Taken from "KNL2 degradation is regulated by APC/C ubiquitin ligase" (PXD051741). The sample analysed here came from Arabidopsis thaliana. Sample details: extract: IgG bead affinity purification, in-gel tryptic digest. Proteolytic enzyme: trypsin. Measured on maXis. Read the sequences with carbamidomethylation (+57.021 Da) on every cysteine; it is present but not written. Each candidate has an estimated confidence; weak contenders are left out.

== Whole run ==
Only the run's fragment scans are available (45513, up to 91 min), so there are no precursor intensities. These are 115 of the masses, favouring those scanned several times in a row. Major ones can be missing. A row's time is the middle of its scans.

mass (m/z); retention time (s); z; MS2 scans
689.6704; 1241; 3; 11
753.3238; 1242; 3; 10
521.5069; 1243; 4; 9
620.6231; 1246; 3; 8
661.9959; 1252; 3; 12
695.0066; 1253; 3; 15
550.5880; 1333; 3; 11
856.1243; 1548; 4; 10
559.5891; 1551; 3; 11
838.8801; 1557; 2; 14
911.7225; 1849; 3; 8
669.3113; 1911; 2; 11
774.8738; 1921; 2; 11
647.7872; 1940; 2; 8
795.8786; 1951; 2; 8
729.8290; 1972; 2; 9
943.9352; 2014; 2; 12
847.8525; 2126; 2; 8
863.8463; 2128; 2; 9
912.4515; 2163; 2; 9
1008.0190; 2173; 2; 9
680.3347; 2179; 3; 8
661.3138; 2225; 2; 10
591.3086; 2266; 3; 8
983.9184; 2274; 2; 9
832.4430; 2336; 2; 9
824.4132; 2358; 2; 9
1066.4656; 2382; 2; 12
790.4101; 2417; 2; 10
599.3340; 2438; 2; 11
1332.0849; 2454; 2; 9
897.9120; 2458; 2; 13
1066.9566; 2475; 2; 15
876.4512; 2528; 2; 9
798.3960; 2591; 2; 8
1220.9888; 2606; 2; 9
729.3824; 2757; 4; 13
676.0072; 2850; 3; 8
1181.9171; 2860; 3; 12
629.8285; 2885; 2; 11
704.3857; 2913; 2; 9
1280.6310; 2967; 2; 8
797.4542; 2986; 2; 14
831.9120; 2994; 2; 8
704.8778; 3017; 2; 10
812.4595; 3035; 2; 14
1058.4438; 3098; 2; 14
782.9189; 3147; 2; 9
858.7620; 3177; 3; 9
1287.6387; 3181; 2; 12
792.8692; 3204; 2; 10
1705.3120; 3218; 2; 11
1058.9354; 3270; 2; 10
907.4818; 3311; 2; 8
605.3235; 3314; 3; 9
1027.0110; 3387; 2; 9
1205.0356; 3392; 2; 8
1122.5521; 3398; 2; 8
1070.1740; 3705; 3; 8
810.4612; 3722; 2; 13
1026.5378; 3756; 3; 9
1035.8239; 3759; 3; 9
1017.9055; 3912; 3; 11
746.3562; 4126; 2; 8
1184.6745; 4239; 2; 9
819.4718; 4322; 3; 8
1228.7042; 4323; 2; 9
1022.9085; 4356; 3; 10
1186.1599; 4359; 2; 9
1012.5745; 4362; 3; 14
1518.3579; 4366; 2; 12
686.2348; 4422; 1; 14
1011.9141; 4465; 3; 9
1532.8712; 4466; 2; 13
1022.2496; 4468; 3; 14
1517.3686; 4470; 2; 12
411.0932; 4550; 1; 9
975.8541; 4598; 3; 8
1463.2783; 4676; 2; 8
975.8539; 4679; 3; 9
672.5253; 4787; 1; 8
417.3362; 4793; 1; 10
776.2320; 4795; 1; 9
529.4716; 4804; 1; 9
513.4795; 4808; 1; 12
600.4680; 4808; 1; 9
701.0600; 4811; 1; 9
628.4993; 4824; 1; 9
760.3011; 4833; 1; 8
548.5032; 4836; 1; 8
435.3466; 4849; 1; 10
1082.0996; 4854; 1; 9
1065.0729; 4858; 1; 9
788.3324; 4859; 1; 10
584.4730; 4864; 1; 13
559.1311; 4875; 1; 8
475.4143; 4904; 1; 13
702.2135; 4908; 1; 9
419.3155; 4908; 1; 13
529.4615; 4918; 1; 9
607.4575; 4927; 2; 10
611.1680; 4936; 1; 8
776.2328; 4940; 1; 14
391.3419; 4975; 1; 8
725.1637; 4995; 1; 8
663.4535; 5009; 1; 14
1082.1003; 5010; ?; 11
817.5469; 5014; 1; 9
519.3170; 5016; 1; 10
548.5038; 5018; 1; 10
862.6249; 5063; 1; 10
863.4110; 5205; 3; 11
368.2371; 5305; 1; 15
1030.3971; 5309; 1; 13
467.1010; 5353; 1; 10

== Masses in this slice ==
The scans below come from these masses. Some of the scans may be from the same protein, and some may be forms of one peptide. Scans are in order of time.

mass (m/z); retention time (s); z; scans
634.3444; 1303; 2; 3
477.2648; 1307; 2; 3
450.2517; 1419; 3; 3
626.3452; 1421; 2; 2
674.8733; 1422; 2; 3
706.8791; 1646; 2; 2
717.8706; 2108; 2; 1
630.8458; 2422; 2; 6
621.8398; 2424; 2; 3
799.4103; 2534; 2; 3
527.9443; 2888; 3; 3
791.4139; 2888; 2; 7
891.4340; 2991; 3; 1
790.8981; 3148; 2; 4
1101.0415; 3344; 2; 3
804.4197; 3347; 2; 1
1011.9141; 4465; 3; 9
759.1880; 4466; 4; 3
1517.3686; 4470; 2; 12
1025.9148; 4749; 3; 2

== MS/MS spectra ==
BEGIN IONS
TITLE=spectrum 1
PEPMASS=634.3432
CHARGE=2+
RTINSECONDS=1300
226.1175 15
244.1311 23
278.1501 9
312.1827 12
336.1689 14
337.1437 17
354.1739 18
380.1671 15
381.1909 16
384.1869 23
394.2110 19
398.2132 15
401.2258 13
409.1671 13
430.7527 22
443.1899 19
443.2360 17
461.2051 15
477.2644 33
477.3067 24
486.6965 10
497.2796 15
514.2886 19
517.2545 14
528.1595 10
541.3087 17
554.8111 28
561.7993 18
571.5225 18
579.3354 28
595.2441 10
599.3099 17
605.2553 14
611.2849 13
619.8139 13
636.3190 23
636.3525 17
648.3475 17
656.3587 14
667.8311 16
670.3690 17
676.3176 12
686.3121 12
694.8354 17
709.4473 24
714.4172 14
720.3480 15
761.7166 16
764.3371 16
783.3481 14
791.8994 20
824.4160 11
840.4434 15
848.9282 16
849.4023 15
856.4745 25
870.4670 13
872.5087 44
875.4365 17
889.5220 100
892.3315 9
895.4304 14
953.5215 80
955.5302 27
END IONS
Candidate: GEKPM[+15.9949]IVVNHK (prob. 0.99)
Source protein: Heat shock 70 kDa protein 4 (HSP70-4, Q9LHA8)
Fragment assignments:
y3-NH3 381.1909
b4-H2O 394.2110
y3 398.2132
y8 2+ 477.2644
y4 497.2796
y9 2+ 541.3087
y5-NH3 579.3354
y6 709.4473
y7 856.4745
b8 870.4670
y8-CH4SO 889.5220
y8 953.5215

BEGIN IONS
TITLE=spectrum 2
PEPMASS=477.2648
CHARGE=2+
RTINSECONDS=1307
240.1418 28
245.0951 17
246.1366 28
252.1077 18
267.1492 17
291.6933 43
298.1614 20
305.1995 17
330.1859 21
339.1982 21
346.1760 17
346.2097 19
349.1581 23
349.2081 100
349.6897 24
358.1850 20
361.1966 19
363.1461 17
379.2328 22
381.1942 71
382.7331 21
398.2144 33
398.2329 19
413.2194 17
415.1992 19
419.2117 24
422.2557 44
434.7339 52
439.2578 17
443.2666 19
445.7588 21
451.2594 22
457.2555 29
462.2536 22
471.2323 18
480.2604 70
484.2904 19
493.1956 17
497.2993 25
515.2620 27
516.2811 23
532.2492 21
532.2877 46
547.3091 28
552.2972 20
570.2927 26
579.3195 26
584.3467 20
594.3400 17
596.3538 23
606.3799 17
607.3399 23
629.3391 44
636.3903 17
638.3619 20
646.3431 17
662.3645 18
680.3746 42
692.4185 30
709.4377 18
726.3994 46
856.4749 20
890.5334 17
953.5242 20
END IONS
Against scan 1, the neutral mass is about 314.16 Da lighter. The peaks in common include that scan's y3, y6 and y7.
Candidate: PM[+15.9949]IVVNHK (prob. 0.98)
Source protein: Heat shock 70 kDa protein 4 (HSP70-4, Q9LHA8)
Fragment assignments:
b2 245.0951
y2-NH3 267.1492
a3 330.1859
b3 358.1850
y3-NH3 381.1942
y3 398.2144
b4 457.2555
y4-NH3 480.2604
y5-NH3 579.3195
y5 596.3538
y6-NH3 692.4185
y6 709.4377
y7 856.4749
parent 953.5242

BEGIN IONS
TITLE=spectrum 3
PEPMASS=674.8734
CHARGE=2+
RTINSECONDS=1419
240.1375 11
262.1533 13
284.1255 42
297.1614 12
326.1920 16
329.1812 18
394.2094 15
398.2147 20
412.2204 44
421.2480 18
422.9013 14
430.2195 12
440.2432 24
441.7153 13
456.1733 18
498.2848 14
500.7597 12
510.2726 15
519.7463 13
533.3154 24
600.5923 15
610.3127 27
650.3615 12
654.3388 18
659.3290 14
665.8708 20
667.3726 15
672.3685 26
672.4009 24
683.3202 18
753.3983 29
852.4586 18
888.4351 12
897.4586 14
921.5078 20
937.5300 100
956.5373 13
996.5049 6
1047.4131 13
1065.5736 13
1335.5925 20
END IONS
Compared with scan 2, this peptide measures about 395.22 Da heavier. Recurring here: scan 2's y3. Shifted by that mass: scan 2's b3 to 753.3983 (b7 here), b4 to 852.4586 (b8 here).
Candidate: PGEKPMIVVNHK (prob. 0.99)
Source protein: Heat shock 70 kDa protein 4 (HSP70-4, Q9LHA8)
Fragment assignments:
b3 284.1255
b4-H2O 394.2094
y3 398.2147
b4 412.2204
y9 2+ 533.3154
parent-H2O 2+ 665.8708
b7 753.3983
b8 852.4586
y8 937.5300
b10 1065.5736

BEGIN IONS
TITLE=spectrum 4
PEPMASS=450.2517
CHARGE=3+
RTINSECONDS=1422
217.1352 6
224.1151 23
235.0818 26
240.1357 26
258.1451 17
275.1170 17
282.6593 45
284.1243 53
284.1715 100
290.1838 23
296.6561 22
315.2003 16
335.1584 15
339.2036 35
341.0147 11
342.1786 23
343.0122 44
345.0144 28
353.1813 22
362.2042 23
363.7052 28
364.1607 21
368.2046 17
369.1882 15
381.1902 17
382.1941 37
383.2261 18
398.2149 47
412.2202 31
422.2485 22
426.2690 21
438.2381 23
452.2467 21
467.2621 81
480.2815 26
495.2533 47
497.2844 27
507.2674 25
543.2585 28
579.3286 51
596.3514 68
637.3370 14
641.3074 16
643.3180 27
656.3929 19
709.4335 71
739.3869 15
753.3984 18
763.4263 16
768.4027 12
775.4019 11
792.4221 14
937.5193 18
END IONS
Same neutral mass as scan 3, at another charge and at about the same time. Recurring here: that scan's b3, b4, b7, y3 and y8.
Candidate: PGEKPMIVVNHK (prob. 0.99)
Source protein: Heat shock 70 kDa protein 4 (HSP70-4, Q9LHA8)
Fragment assignments:
b3 284.1243
y2 284.1715
y3-NH3 381.1902
y3 398.2149
b4 412.2202
IVVN internal 426.2690
b9-H2O 2+ 467.2621
y4 497.2844
y5-NH3 579.3286
y5 596.3514
y6 709.4335
b7 753.3984
y8 937.5193

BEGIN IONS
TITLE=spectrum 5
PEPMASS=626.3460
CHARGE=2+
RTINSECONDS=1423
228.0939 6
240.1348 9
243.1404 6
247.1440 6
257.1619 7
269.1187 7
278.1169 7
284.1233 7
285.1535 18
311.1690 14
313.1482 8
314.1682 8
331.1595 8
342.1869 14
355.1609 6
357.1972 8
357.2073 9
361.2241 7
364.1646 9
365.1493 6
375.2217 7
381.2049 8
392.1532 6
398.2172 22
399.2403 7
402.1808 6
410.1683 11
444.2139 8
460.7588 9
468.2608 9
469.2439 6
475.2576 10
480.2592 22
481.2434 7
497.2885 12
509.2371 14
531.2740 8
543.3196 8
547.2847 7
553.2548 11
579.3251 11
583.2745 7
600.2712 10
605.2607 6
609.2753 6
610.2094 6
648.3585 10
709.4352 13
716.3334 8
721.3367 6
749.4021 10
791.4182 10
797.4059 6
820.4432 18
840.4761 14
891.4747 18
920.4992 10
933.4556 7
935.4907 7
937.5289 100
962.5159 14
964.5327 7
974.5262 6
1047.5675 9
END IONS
Against scan 1, this peptide measures about 15.99 Da lighter. The peaks in common include scan 1's y3, y4 and y6. Shifted by that mass: scan 1's y7 to 840.4761, y8 to 937.5289.
Candidate: GEKPMIVVNHK (prob. 0.99)
Source protein: Heat shock 70 kDa protein 4 (HSP70-4, Q9LHA8)
Fragment assignments:
PMI internal 342.1869
KPM internal 357.1972
y3 398.2172
y8-NH3 2+ 460.7588
y4-NH3 480.2592
y4 497.2885
y5-NH3 579.3251
y6 709.4352
y7 840.4761
y8-NH3 920.4992
y8 937.5289

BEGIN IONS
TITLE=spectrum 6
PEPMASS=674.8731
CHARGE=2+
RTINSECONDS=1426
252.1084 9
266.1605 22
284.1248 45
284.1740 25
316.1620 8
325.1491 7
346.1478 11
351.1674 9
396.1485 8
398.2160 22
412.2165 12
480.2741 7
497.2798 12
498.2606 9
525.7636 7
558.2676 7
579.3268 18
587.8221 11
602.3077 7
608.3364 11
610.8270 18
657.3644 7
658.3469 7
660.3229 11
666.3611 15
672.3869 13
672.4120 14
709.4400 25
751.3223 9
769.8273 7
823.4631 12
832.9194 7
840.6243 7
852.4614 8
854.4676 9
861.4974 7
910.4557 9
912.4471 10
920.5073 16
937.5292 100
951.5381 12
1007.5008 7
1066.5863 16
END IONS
Same precursor as scan 3 and at about the same time. Shared peaks include scan 3's b3, b4, b8, y3 and y8.
Candidate: PGEKPMIVVNHK (prob. 0.99)
Source protein: Heat shock 70 kDa protein 4 (HSP70-4, Q9LHA8)
Fragment assignments:
NH internal 252.1084
y2-H2O 266.1605
b3 284.1248
y2 284.1740
y3 398.2160
b4 412.2165
y4 497.2798
y5-NH3 579.3268
parent-NH3 2+ 666.3611
y6 709.4400
y7-NH3 823.4631
b8 852.4614
y8-NH3 920.5073
y8 937.5292
b9 951.5381

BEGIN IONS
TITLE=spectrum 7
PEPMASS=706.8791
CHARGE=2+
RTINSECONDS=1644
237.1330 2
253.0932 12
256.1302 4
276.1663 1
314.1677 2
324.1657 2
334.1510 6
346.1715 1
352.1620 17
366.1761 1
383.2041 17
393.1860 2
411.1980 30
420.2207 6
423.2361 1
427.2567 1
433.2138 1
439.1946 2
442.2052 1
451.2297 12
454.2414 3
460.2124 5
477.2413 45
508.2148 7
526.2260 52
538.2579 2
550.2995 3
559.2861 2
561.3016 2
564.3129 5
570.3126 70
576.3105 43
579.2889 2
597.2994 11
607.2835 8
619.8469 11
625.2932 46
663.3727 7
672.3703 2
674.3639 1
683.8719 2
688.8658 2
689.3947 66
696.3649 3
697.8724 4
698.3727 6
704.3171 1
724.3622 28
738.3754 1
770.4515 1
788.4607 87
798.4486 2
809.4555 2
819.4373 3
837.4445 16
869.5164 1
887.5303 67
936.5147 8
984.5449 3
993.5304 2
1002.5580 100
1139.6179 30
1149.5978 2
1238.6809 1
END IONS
Candidate: SSVHDVVLVGGSTR (prob. 0.99)
Source protein: Heat shock 70 kDa protein 4 (HSP70-4, Q9LHA8) (or a close relative)
Fragment assignments:
VH internal 237.1330
HD internal 253.0932
b3-H2O 256.1302
y2 276.1663
SVH internal 324.1657
y3-NH3 346.1715
VHD internal 352.1620
a4 383.2041
b4-H2O 393.1860
b4 411.1980
y4 420.2207
DVVL internal 427.2567
SVHD internal 439.1946
VHDV internal 451.2297
y5-NH3 460.2124
y5 477.2413
b5-H2O 508.2148
b5 526.2260
y6-NH3 559.2861
y11-H2O 2+ 561.3016
y11 2+ 570.3126
y6 576.3105
a6 597.2994
b6-H2O 607.2835
y12 2+ 619.8469
b6 625.2932
y7-NH3 672.3703
y7 689.3947
a7 696.3649
parent-H2O 2+ 697.8724
parent-H2O 2+ iso1 698.3727
b7 724.3622
y8-H2O 770.4515
y8 788.4607
a8 809.4555
b8-H2O 819.4373
b8 837.4445
y9-H2O 869.5164
y9 887.5303
b9 936.5147
y10-H2O 984.5449
b10 993.5304
y10 1002.5580
y11 1139.6179
y12 1238.6809

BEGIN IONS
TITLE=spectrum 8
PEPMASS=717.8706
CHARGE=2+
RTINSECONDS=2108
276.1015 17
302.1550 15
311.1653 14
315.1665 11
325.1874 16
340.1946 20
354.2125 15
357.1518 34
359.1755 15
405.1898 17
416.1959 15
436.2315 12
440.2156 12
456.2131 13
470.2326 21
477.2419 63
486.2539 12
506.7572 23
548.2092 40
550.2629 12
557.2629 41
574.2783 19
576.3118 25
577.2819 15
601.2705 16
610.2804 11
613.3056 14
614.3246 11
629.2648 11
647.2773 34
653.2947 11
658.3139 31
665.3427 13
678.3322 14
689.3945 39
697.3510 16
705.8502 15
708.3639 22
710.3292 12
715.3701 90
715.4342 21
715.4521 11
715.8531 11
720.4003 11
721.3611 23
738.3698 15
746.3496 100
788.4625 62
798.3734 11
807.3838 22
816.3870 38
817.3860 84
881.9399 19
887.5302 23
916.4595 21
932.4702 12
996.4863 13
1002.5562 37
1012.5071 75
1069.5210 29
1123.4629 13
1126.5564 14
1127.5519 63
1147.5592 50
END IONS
Candidate: SSVHDVVLVGGSTR + a sodium ion in place of a proton (+21.982 Da) (site open) (prob. 0.40) or other (prob. 0.60)
Source protein: Heat shock 70 kDa protein 4 (HSP70-4, Q9LHA8) (or a close relative), if the peptide is right
Fragment assignments:
y5 477.2419
b5 548.2092
y6 576.3118
b6-H2O 629.2648
b6 647.2773
y13-H2O 2+ 665.3427
y7 689.3945
b7 746.3496
y8 788.4625
y9 887.5302

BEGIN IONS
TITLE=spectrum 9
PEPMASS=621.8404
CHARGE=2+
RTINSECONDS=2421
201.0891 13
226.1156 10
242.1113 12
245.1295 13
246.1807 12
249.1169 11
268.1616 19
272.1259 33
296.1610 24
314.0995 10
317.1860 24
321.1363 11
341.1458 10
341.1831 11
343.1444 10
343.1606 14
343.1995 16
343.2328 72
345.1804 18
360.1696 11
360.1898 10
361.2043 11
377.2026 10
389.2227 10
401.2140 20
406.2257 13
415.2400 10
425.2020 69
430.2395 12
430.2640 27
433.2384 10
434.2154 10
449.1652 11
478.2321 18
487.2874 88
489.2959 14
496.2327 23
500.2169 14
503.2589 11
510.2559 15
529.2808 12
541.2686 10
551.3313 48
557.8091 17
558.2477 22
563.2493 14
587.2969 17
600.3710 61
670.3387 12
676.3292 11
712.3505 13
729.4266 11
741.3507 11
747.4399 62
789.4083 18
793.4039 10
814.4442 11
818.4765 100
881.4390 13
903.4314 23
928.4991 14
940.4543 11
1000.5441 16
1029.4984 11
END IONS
Candidate: EIAE[-18.0106]AFLGSPVK (prob. 0.75) or E[-18.0106]IAEAFLGSPVK (prob. 0.15) or other (prob. 0.10)
The fragments leave the site open.
Source protein: Heat shock 70 kDa protein 4 (HSP70-4, Q9LHA8)
Fragment assignments for the first candidate:
GSP internal 242.1113
y2 246.1807
b3-H2O 296.1610
GSPV internal 341.1831
y3 343.2328
b4 425.2020
y4 430.2640
b5-H2O 478.2321
y5 487.2874
y6 600.3710
y7-H2O 729.4266
y7 747.4399
y8 818.4765
y10 1000.5441

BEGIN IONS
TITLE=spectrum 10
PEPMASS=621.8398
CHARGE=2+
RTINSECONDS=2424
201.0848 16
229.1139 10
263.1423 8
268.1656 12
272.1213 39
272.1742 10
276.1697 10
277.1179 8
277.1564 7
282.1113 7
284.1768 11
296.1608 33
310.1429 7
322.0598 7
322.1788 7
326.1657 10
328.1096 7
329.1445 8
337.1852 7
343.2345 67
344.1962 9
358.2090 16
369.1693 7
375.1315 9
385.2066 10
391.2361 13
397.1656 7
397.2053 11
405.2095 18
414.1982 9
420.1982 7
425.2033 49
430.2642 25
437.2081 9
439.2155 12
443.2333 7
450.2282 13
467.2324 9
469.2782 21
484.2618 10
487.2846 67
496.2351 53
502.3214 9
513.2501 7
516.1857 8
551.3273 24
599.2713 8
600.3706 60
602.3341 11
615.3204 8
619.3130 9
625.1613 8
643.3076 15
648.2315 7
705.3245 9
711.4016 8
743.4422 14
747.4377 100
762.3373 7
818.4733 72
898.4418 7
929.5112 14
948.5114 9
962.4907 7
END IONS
Candidate: EIAE[-18.0106]AFLGSPVK (prob. 0.70) or E[-18.0106]IAEAFLGSPVK (prob. 0.20)
The fragments leave the site open.
Source protein: Heat shock 70 kDa protein 4 (HSP70-4, Q9LHA8)
Fragment assignments for the first candidate:
b3-H2O 296.1608
y3 343.2345
a4 397.2053
FLGS internal 405.2095
b4 425.2033
y4 430.2642
y5-H2O 469.2782
y5 487.2846
b5 496.2351
y6 600.3706
b6 643.3076
y7 747.4377
y8 818.4733
y9 929.5112

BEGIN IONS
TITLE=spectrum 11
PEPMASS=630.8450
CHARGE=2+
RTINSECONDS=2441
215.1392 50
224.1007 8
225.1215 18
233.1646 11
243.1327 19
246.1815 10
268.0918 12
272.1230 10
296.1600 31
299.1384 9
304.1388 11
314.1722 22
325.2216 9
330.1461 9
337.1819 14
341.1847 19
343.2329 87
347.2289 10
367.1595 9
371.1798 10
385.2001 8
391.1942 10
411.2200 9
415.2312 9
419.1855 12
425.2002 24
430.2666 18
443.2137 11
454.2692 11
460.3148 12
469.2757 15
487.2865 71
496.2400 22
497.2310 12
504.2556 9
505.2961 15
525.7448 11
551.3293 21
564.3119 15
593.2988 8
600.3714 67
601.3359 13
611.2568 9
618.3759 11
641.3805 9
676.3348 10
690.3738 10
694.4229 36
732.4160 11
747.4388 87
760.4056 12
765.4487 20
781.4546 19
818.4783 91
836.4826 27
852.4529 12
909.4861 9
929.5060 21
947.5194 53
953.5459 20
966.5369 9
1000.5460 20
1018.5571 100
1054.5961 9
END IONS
Candidate: EIAEAFLGSPVK (prob. 0.99)
Source protein: Heat shock 70 kDa protein 4 (HSP70-4, Q9LHA8)
Fragment assignments:
a2 215.1392
b2-H2O 225.1215
b2 243.1327
y2 246.1815
AEA internal 272.1230
b3-H2O 296.1600
b3 314.1722
y3-H2O 325.2216
GSPV internal 341.1847
y3 343.2329
b4-H2O 425.2002
y4 430.2666
b4 443.2137
y5-H2O 469.2757
y5 487.2865
b5-H2O 496.2400
y6 600.3714
y7 747.4388
y8 818.4783
y9-H2O 929.5060
y9 947.5194
y10-H2O 1000.5460
y10 1018.5571

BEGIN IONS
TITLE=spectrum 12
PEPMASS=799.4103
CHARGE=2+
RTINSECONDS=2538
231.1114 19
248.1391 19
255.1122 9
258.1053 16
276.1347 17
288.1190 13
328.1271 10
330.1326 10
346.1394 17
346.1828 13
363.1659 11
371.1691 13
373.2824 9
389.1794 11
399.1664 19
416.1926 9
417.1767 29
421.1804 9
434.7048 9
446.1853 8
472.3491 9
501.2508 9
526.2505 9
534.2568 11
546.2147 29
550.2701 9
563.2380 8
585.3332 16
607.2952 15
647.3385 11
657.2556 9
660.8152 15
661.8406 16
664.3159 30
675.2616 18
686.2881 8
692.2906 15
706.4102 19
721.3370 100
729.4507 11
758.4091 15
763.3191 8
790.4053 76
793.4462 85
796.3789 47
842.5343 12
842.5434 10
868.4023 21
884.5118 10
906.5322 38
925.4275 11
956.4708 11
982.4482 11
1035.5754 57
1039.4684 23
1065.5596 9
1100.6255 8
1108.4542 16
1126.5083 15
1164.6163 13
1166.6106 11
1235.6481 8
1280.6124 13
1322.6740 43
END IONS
Candidate: QFSAEEISSM[+15.9949]VLIK (prob. 0.99)
Source protein: Heat shock 70 kDa protein 4 (HSP70-4, Q9LHA8)
Fragment assignments:
a2 248.1391
b2 276.1347
SAE internal 288.1190
b3-NH3 346.1394
b3 363.1659
y3 373.2824
b4-H2O 416.1926
b4-NH3 417.1767
y4 472.3491
b5-NH3 546.2147
b5 563.2380
y12 2+ 661.8406
b6-NH3 675.2616
b6 692.2906
y6 706.4102
y7-CH4SO 729.4507
parent-H2O 2+ 790.4053
y7 793.4462
y8-CH4SO 842.5343
y8 906.5322
y9 1035.5754
y10-CH4SO 1100.6255
b10-H2O 1108.4542
y10 1164.6163
y11 1235.6481
y12 1322.6740
Probable co-eluting peptide: GGGFGGGSSFGGGSGFSGGGFGGGGFGGGR, charge 3, m/z 800.34; its peaks: y4 346.1828, y6 550.2701, y7 607.2952, y8 664.3159, y9 721.3370, y10 868.4023, y11 925.4275, y12 982.4482, y13 1039.4684, y14 1126.5083

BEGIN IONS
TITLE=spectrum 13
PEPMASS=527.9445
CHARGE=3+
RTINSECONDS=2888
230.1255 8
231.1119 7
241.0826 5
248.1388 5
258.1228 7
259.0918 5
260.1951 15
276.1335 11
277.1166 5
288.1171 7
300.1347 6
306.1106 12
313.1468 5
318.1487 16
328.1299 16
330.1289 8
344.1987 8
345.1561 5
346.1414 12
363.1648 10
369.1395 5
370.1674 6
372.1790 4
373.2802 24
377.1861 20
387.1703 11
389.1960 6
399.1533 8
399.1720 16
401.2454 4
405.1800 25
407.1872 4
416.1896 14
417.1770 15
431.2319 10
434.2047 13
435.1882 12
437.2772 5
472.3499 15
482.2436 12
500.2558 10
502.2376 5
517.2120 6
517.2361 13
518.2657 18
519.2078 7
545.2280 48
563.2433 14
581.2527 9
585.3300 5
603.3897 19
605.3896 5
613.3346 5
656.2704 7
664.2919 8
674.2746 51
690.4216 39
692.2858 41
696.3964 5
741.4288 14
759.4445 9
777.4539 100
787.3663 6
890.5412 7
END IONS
Against scan 12, the neutral mass is about 15.99 Da lighter. Shared peaks include scan 12's b2, b3, b5, b6, y3 and y4. Moved by the same mass: that scan's y6 to 690.4216, y7 to 777.4539, y8 to 890.5412.
Candidate: QFSAEEISSMVLIK (prob. 0.99)
Source protein: Heat shock 70 kDa protein 4 (HSP70-4, Q9LHA8)
Fragment assignments:
EE-H2O internal 241.0826
a2 248.1388
b2-H2O 258.1228
EE internal 259.0918
y2 260.1951
b2 276.1335
SAE internal 288.1171
SMV-H2O internal 300.1347
SSM internal 306.1106
SMV internal 318.1487
AEE internal 330.1289
MVL internal 344.1987
b3-H2O 345.1561
b3-NH3 346.1414
b3 363.1648
EEI internal 372.1790
y3 373.2802
SSMV internal 405.1800
b4-H2O 416.1896
b4-NH3 417.1770
SMVL internal 431.2319
b4 434.2047
FSAE internal 435.1882
y4 472.3499
b5-H2O 545.2280
b5 563.2433
y5 603.3897
a6 664.2919
b6-H2O 674.2746
y6 690.4216
b6 692.2858
y7-H2O 759.4445
y7 777.4539
b7-H2O 787.3663
y8 890.5412

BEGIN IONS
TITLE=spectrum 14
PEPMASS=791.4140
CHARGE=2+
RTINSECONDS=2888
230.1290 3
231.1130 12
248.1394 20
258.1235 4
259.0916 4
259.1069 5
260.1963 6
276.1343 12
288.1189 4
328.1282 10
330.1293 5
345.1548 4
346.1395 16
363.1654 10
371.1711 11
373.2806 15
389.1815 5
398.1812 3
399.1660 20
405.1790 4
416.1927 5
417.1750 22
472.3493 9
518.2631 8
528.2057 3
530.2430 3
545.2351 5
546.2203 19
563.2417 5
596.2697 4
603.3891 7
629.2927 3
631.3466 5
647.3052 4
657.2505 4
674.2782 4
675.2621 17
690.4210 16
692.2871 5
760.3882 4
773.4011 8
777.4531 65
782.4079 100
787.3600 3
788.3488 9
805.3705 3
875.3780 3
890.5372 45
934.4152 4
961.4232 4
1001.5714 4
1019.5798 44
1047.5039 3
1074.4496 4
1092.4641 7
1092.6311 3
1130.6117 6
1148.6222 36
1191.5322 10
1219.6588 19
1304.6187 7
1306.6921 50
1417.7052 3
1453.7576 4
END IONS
Same neutral mass as scan 13, in a different charge state and at about the same time. Shared peaks include that scan's b6, y2, y3, y4, y5, y6, y7 and y8.
Candidate: QFSAEEISSMVLIK (prob. 0.99)
Source protein: Heat shock 70 kDa protein 4 (HSP70-4, Q9LHA8)
Fragment assignments:
a2 248.1394
b2-H2O 258.1235
EE internal 259.0916
b2-NH3 259.1069
y2 260.1963
b2 276.1343
SAE internal 288.1189
AEE internal 330.1293
b3-H2O 345.1548
b3-NH3 346.1395
b3 363.1654
y3 373.2806
SSMV internal 405.1790
b4-H2O 416.1927
b4-NH3 417.1750
y4 472.3493
b5-H2O 545.2351
b5-NH3 546.2203
b5 563.2417
y5 603.3891
b6-H2O 674.2782
b6-NH3 675.2621
y6 690.4210
b6 692.2871
y7 777.4531
parent-H2O 2+ 782.4079
b7-H2O 787.3600
b7-NH3 788.3488
b7 805.3705
b8-NH3 875.3780
y8 890.5372
b9-H2O 961.4232
y9-H2O 1001.5714
y9 1019.5798
b10-H2O 1092.4641
y10-H2O 1130.6117
y10 1148.6222
b11-H2O 1191.5322
y11 1219.6588
b12-H2O 1304.6187
y12 1306.6921
b13-H2O 1417.7052
y13 1453.7576

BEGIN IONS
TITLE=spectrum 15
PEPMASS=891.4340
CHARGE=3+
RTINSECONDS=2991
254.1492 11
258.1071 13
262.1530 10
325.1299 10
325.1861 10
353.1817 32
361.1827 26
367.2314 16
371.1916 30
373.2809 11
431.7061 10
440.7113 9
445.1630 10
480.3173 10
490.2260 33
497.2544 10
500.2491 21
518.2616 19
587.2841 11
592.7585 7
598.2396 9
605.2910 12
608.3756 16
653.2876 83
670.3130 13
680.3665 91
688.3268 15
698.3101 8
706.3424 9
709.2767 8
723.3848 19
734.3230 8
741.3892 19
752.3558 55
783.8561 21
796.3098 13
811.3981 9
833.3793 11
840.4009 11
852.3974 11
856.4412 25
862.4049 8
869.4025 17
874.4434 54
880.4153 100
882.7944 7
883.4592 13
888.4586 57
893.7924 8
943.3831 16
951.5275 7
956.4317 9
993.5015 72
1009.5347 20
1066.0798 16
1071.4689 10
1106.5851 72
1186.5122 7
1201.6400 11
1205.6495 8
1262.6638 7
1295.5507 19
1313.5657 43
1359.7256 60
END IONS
Candidate: EQIFSTYSDNQPGVLIQVYEGER (prob. 0.99)
Source protein: Heat shock 70 kDa protein 4 (HSP70-4, Q9LHA8)
Fragment assignments:
PGV internal 254.1492
b2 258.1071
b3-H2O 353.1817
y3 361.1827
PGVL internal 367.2314
b3 371.1916
y7-H2O 2+ 431.7061
y7 2+ 440.7113
PGVLI internal 480.3173
y4 490.2260
y8 2+ 497.2544
b4-H2O 500.2491
b4 518.2616
b5-H2O 587.2841
b5 605.2910
PGVLIQ internal 608.3756
y5 653.2876
y12 2+ 680.3665
b6-H2O 688.3268
b6 706.3424
y6 752.3558
y7-H2O 862.4049
b7 869.4025
y7 880.4153
b8 956.4317
y8 993.5015
b9 1071.4689
y9 1106.5851
y10 1205.6495
y11 1262.6638
b11-H2O 1295.5507
b11 1313.5657
y12 1359.7256

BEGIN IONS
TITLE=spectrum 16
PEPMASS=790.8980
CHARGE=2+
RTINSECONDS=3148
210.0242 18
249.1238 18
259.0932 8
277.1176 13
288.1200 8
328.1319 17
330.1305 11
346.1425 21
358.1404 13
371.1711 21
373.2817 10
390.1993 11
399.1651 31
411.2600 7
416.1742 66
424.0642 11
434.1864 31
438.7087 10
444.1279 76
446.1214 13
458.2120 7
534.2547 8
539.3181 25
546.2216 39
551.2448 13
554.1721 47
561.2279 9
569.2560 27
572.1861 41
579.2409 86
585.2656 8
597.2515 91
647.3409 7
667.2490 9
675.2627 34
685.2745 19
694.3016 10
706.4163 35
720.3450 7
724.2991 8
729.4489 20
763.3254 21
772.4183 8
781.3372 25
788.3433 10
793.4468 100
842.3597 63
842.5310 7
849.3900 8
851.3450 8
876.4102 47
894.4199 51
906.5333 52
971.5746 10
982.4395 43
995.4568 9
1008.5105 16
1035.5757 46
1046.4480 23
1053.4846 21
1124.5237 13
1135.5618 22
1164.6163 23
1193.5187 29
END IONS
Relative to scan 12, this peptide measures about 17.02 Da lighter. The peaks in common include that scan's y3, y6, y7, y8, y9 and y10. Moved by the same mass: scan 12's b3 to 346.1425, b5 to 546.2216, b6 to 675.2627.
Candidate: [-17.0265]-QFSAEEISSM[+15.9949]VLIK (prob. 0.99)
Source protein: Heat shock 70 kDa protein 4 (HSP70-4, Q9LHA8)
Fragment assignments:
SAE internal 288.1200
b3-H2O 328.1319
AEE internal 330.1305
b3 346.1425
y3 373.2817
b4-H2O 399.1651
b5 546.2216
b6 675.2627
y6 706.4163
y7-CH4SO 729.4489
b7 788.3433
y7 793.4468
y8-CH4SO 842.5310
y8 906.5333
y9-CH4SO 971.5746
y9 1035.5757
y10 1164.6163

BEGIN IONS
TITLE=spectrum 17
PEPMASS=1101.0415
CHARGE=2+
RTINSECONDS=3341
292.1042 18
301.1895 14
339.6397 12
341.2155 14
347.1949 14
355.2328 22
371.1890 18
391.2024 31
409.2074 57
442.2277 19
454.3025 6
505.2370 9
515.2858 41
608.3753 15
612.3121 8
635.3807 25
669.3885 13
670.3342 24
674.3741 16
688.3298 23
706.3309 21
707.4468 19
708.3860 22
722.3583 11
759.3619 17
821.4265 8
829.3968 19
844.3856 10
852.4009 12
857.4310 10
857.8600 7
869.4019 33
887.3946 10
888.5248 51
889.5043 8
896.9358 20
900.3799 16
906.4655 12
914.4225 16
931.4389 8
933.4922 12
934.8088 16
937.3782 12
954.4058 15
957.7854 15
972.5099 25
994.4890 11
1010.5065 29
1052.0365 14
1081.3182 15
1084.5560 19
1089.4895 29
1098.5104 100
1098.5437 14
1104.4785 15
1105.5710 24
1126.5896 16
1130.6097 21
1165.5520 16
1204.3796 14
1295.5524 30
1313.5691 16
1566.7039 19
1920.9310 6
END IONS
Relative to scan 15, this peptide measures about 471.21 Da lighter. Recurring here: scan 15's b3, b6, b7 and b11. Moved by the same mass: scan 15's y7 to 409.2074 (y3 here), y9 to 635.3807 (y5 here), y12 to 888.5248 (y8 here).
Candidate: EQIFSTYSDNQPGVLIQVY (prob. 0.90)
Source protein: Heat shock 70 kDa protein 4 (HSP70-4, Q9LHA8)
Fragment assignments:
IQV internal 341.2155
LIQ internal 355.2328
b3 371.1890
y3 409.2074
VLIQ internal 454.3025
PGVLIQ internal 608.3753
y5 635.3807
b6-H2O 688.3298
b6 706.3309
b7 869.4019
y8 888.5248
y10 1130.6097
b11-H2O 1295.5524
b11 1313.5691
b14 1566.7039
b17 1920.9310

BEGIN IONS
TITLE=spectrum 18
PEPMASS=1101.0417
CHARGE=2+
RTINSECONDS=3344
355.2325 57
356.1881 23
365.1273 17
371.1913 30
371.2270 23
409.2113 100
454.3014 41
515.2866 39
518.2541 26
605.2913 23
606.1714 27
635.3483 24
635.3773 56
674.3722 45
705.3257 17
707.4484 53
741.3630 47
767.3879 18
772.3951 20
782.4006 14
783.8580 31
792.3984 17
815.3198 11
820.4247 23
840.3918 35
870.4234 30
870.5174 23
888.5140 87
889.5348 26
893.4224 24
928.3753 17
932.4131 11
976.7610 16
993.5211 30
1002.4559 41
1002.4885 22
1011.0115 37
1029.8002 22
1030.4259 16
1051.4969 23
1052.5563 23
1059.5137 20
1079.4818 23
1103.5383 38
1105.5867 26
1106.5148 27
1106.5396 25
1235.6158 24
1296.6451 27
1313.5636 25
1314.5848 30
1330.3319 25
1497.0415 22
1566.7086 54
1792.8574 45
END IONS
Same precursor as scan 17 and at about the same time. The peaks in common include scan 17's b3, b11, b14, y3, y5 and y8.
Candidate: EQIFSTYSDNQPGVLIQVY (prob. 0.85) or other (prob. 0.15)
Source protein: Heat shock 70 kDa protein 4 (HSP70-4, Q9LHA8)
Fragment assignments:
LIQ internal 355.2325
b3 371.1913
y3 409.2113
VLIQ internal 454.3014
b4 518.2541
b5 605.2913
y5 635.3773
y8 888.5140
b11 1313.5636
b14 1566.7086
b16 1792.8574

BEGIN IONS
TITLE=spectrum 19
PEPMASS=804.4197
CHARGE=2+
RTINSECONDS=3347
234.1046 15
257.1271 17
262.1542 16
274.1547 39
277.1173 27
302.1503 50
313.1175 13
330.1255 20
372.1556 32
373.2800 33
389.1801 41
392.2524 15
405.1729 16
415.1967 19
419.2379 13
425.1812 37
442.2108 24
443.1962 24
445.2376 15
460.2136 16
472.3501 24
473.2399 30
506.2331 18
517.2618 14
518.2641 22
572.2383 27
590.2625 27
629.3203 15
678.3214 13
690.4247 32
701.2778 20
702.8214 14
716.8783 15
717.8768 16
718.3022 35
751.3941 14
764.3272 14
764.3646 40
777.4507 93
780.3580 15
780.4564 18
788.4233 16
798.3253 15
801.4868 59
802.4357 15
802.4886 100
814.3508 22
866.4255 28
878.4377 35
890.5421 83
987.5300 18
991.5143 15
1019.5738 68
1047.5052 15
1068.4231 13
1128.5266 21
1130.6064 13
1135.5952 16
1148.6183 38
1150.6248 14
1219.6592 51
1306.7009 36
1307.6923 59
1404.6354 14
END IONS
Compared with scan 14, the neutral mass is about 26.01 Da heavier. Recurring here: that scan's y4, y6, y7, y8, y9, y10, y11 and y12. Shifted by that mass: that scan's b2 to 302.1503, b3 to 389.1801, b6 to 718.3022.
Candidate: [+26.0157]-QFSAEEISSMVLIK (prob. 0.85) or other (prob. 0.15)
Source protein: Heat shock 70 kDa protein 4 (HSP70-4, Q9LHA8)
Fragment assignments:
a2 274.1547
b2 302.1503
b3-NH3 372.1556
y3 373.2800
b3 389.1801
b4-H2O 442.2108
b4-NH3 443.1962
b4 460.2136
y4 472.3501
b5-NH3 572.2383
y6 690.4247
b6-NH3 701.2778
b6 718.3022
y7 777.4507
b7-NH3 814.3508
y8 890.5421
y9 1019.5738
y10-H2O 1130.6064
y10 1148.6183
y11 1219.6592
y12 1306.7009

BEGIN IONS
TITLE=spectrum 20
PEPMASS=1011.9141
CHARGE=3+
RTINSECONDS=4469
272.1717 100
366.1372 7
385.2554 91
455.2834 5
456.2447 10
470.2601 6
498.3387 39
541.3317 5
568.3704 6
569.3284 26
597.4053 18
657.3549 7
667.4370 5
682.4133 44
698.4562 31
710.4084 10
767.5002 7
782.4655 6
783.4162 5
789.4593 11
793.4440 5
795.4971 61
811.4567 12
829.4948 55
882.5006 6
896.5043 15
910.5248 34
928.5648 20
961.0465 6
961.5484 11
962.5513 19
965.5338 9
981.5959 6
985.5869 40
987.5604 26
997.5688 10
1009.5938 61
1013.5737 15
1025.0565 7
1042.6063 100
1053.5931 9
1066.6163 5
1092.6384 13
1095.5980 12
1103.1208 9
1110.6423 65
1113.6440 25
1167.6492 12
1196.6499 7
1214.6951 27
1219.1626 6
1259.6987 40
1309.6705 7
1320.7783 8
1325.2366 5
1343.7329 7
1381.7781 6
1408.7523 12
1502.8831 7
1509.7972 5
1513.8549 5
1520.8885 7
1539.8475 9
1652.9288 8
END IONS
Candidate: VQDLLLLDVTPLSLGLETAGGVMTVLIPR (prob. 0.99)
Source protein: Heat shock 70 kDa protein 4 (HSP70-4, Q9LHA8)
Fragment assignments:
y2 272.1717
y3 385.2554
DLLL internal 455.2834
b4 456.2447
QDLL internal 470.2601
y4 498.3387
a5 541.3317
b5 569.3284
y5 597.4053
b6 682.4133
y6 698.4562
a7 767.5002
b7 795.4971
y7 829.4948
b8 910.5248
y8 928.5648
y19 2+ 962.5513
a9 981.5959
y9 985.5869
b9 1009.5938
y10 1042.6063
y21-H2O 2+ 1053.5931
b10-H2O 1092.6384
b10 1110.6423
y11 1113.6440
y23-H2O 2+ 1167.6492
y12 1214.6951
b12 1320.7783
y13 1343.7329
b14-H2O 1502.8831
b14 1520.8885

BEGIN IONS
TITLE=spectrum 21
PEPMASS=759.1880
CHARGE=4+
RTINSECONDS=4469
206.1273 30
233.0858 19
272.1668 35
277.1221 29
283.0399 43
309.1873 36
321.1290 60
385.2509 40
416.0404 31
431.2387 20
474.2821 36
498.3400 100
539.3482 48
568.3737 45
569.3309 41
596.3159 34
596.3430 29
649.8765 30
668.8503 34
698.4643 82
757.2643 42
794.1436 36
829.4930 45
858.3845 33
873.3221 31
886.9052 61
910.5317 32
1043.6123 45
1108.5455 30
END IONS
The same neutral mass as scan 20, in a different charge state and at about the same time. Recurring here: scan 20's b5, b8, y2, y3, y4, y6 and y7.
Candidate: VQDLLLLDVTPLSLGLETAGGVMTVLIPR (prob. 0.90)
Source protein: Heat shock 70 kDa protein 4 (HSP70-4, Q9LHA8)
Fragment assignments:
y2 272.1668
y3 385.2509
y4 498.3400
b5 569.3309
y6 698.4643
y7 829.4930
b8 910.5317

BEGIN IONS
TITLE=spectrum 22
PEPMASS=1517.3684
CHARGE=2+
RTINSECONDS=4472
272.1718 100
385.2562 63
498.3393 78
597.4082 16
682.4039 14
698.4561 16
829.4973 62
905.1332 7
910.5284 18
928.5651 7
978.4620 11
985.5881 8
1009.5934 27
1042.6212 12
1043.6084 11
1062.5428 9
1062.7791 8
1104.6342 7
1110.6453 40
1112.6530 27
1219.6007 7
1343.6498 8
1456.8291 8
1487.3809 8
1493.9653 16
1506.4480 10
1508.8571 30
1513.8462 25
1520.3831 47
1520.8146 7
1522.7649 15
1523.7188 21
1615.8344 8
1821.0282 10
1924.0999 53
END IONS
The same neutral mass as scan 21, at another charge and at about the same time. The peaks in common include that scan's b8, y2, y3, y4, y6 and y7.
Candidate: VQDLLLLDVTPLSLGLETAGGVMTVLIPR (prob. 0.99)
Source protein: Heat shock 70 kDa protein 4 (HSP70-4, Q9LHA8)
Fragment assignments:
y2 272.1718
y3 385.2562
y4 498.3393
y5 597.4082
y6 698.4561
y7 829.4973
b8 910.5284
y8 928.5651
y9 985.5881
b9 1009.5934
b10 1110.6453
y14 1456.8291
parent-NH3 2+ 1508.8571
y15 1513.8462
y19 1924.0999

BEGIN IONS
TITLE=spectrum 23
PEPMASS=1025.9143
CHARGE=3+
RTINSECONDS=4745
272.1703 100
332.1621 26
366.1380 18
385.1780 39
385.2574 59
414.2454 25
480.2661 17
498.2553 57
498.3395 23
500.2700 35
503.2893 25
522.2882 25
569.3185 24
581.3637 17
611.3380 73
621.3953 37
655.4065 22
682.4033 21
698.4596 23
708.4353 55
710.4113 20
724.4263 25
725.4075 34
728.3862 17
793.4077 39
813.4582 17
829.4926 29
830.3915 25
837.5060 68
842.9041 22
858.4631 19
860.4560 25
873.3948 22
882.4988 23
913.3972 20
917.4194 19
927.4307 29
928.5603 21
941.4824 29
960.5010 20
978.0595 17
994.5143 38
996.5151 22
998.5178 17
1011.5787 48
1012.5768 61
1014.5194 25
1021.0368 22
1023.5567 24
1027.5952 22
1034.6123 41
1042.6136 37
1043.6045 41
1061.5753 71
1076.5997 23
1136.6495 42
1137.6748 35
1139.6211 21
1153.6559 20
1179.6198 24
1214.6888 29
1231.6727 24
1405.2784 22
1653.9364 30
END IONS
Candidate: [+42.0106]-VQDLLLLDVTPLSLGLETAGGVMTVLIPR (prob. 0.40) or other (prob. 0.60)
Source protein: Heat shock 70 kDa protein 4 (HSP70-4, Q9LHA8), if the peptide is right
Fragment assignments:
y2 272.1703
VMT internal 332.1621
b3 385.1780
y3 385.2574
b4 498.2553
y4 498.3395
PLSLGL internal 581.3637
b5 611.3380
y6 698.4596
b6 724.4263
y7 829.4926
b7 837.5060
y8 928.5603
y10 1042.6136
y12 1214.6888
b11-H2O 1231.6727

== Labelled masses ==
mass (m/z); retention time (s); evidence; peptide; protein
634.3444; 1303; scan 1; GEKPM[+15.9949]IVVNHK; HSP70-4
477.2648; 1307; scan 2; PM[+15.9949]IVVNHK; HSP70-4
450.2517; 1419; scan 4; PGEKPMIVVNHK; HSP70-4
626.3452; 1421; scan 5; GEKPMIVVNHK; HSP70-4
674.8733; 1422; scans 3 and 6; PGEKPMIVVNHK; HSP70-4
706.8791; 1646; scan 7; SSVHDVVLVGGSTR; HSP70-4 (or a close relative)
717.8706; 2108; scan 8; SSVHDVVLVGGSTR with a sodium ion in place of a proton (+21.982 Da) (unlocalised) (only a guess); HSP70-4 (or a close relative), if the peptide is right
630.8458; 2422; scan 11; EIAEAFLGSPVK; HSP70-4
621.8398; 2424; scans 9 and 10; EIAE[-18.0106]AFLGSPVK (site uncertain); HSP70-4
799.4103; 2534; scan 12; QFSAEEISSM[+15.9949]VLIK; HSP70-4
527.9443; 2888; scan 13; QFSAEEISSMVLIK; HSP70-4
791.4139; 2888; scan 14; QFSAEEISSMVLIK; HSP70-4
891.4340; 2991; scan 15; EQIFSTYSDNQPGVLIQVYEGER; HSP70-4
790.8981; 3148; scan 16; [-17.0265]-QFSAEEISSM[+15.9949]VLIK; HSP70-4
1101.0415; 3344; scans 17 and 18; EQIFSTYSDNQPGVLIQVY; HSP70-4
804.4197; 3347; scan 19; [+26.0157]-QFSAEEISSMVLIK; HSP70-4
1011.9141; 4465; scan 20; VQDLLLLDVTPLSLGLETAGGVMTVLIPR; HSP70-4
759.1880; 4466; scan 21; VQDLLLLDVTPLSLGLETAGGVMTVLIPR; HSP70-4
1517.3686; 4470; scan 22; VQDLLLLDVTPLSLGLETAGGVMTVLIPR; HSP70-4
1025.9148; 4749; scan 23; [+42.0106]-VQDLLLLDVTPLSLGLETAGGVMTVLIPR (only a guess); HSP70-4, if the peptide is right

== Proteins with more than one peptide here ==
- Scans 1, 2, 3, 4, 5, 6, 7, 9, 10, 11, 12, 13, 14, 15, 16, 17, 18, 19, 20, 21 and 22: 9 peptides of Heat shock 70 kDa protein 4 (HSP70-4, Q9LHA8). These scans cover residues 101-112, 117-130, 133-144, 335-348, 394-422 and 431-453 of its 650 residues. 1 of the peptides could also come from a close relative. Scans 8 and 23 may belong here too.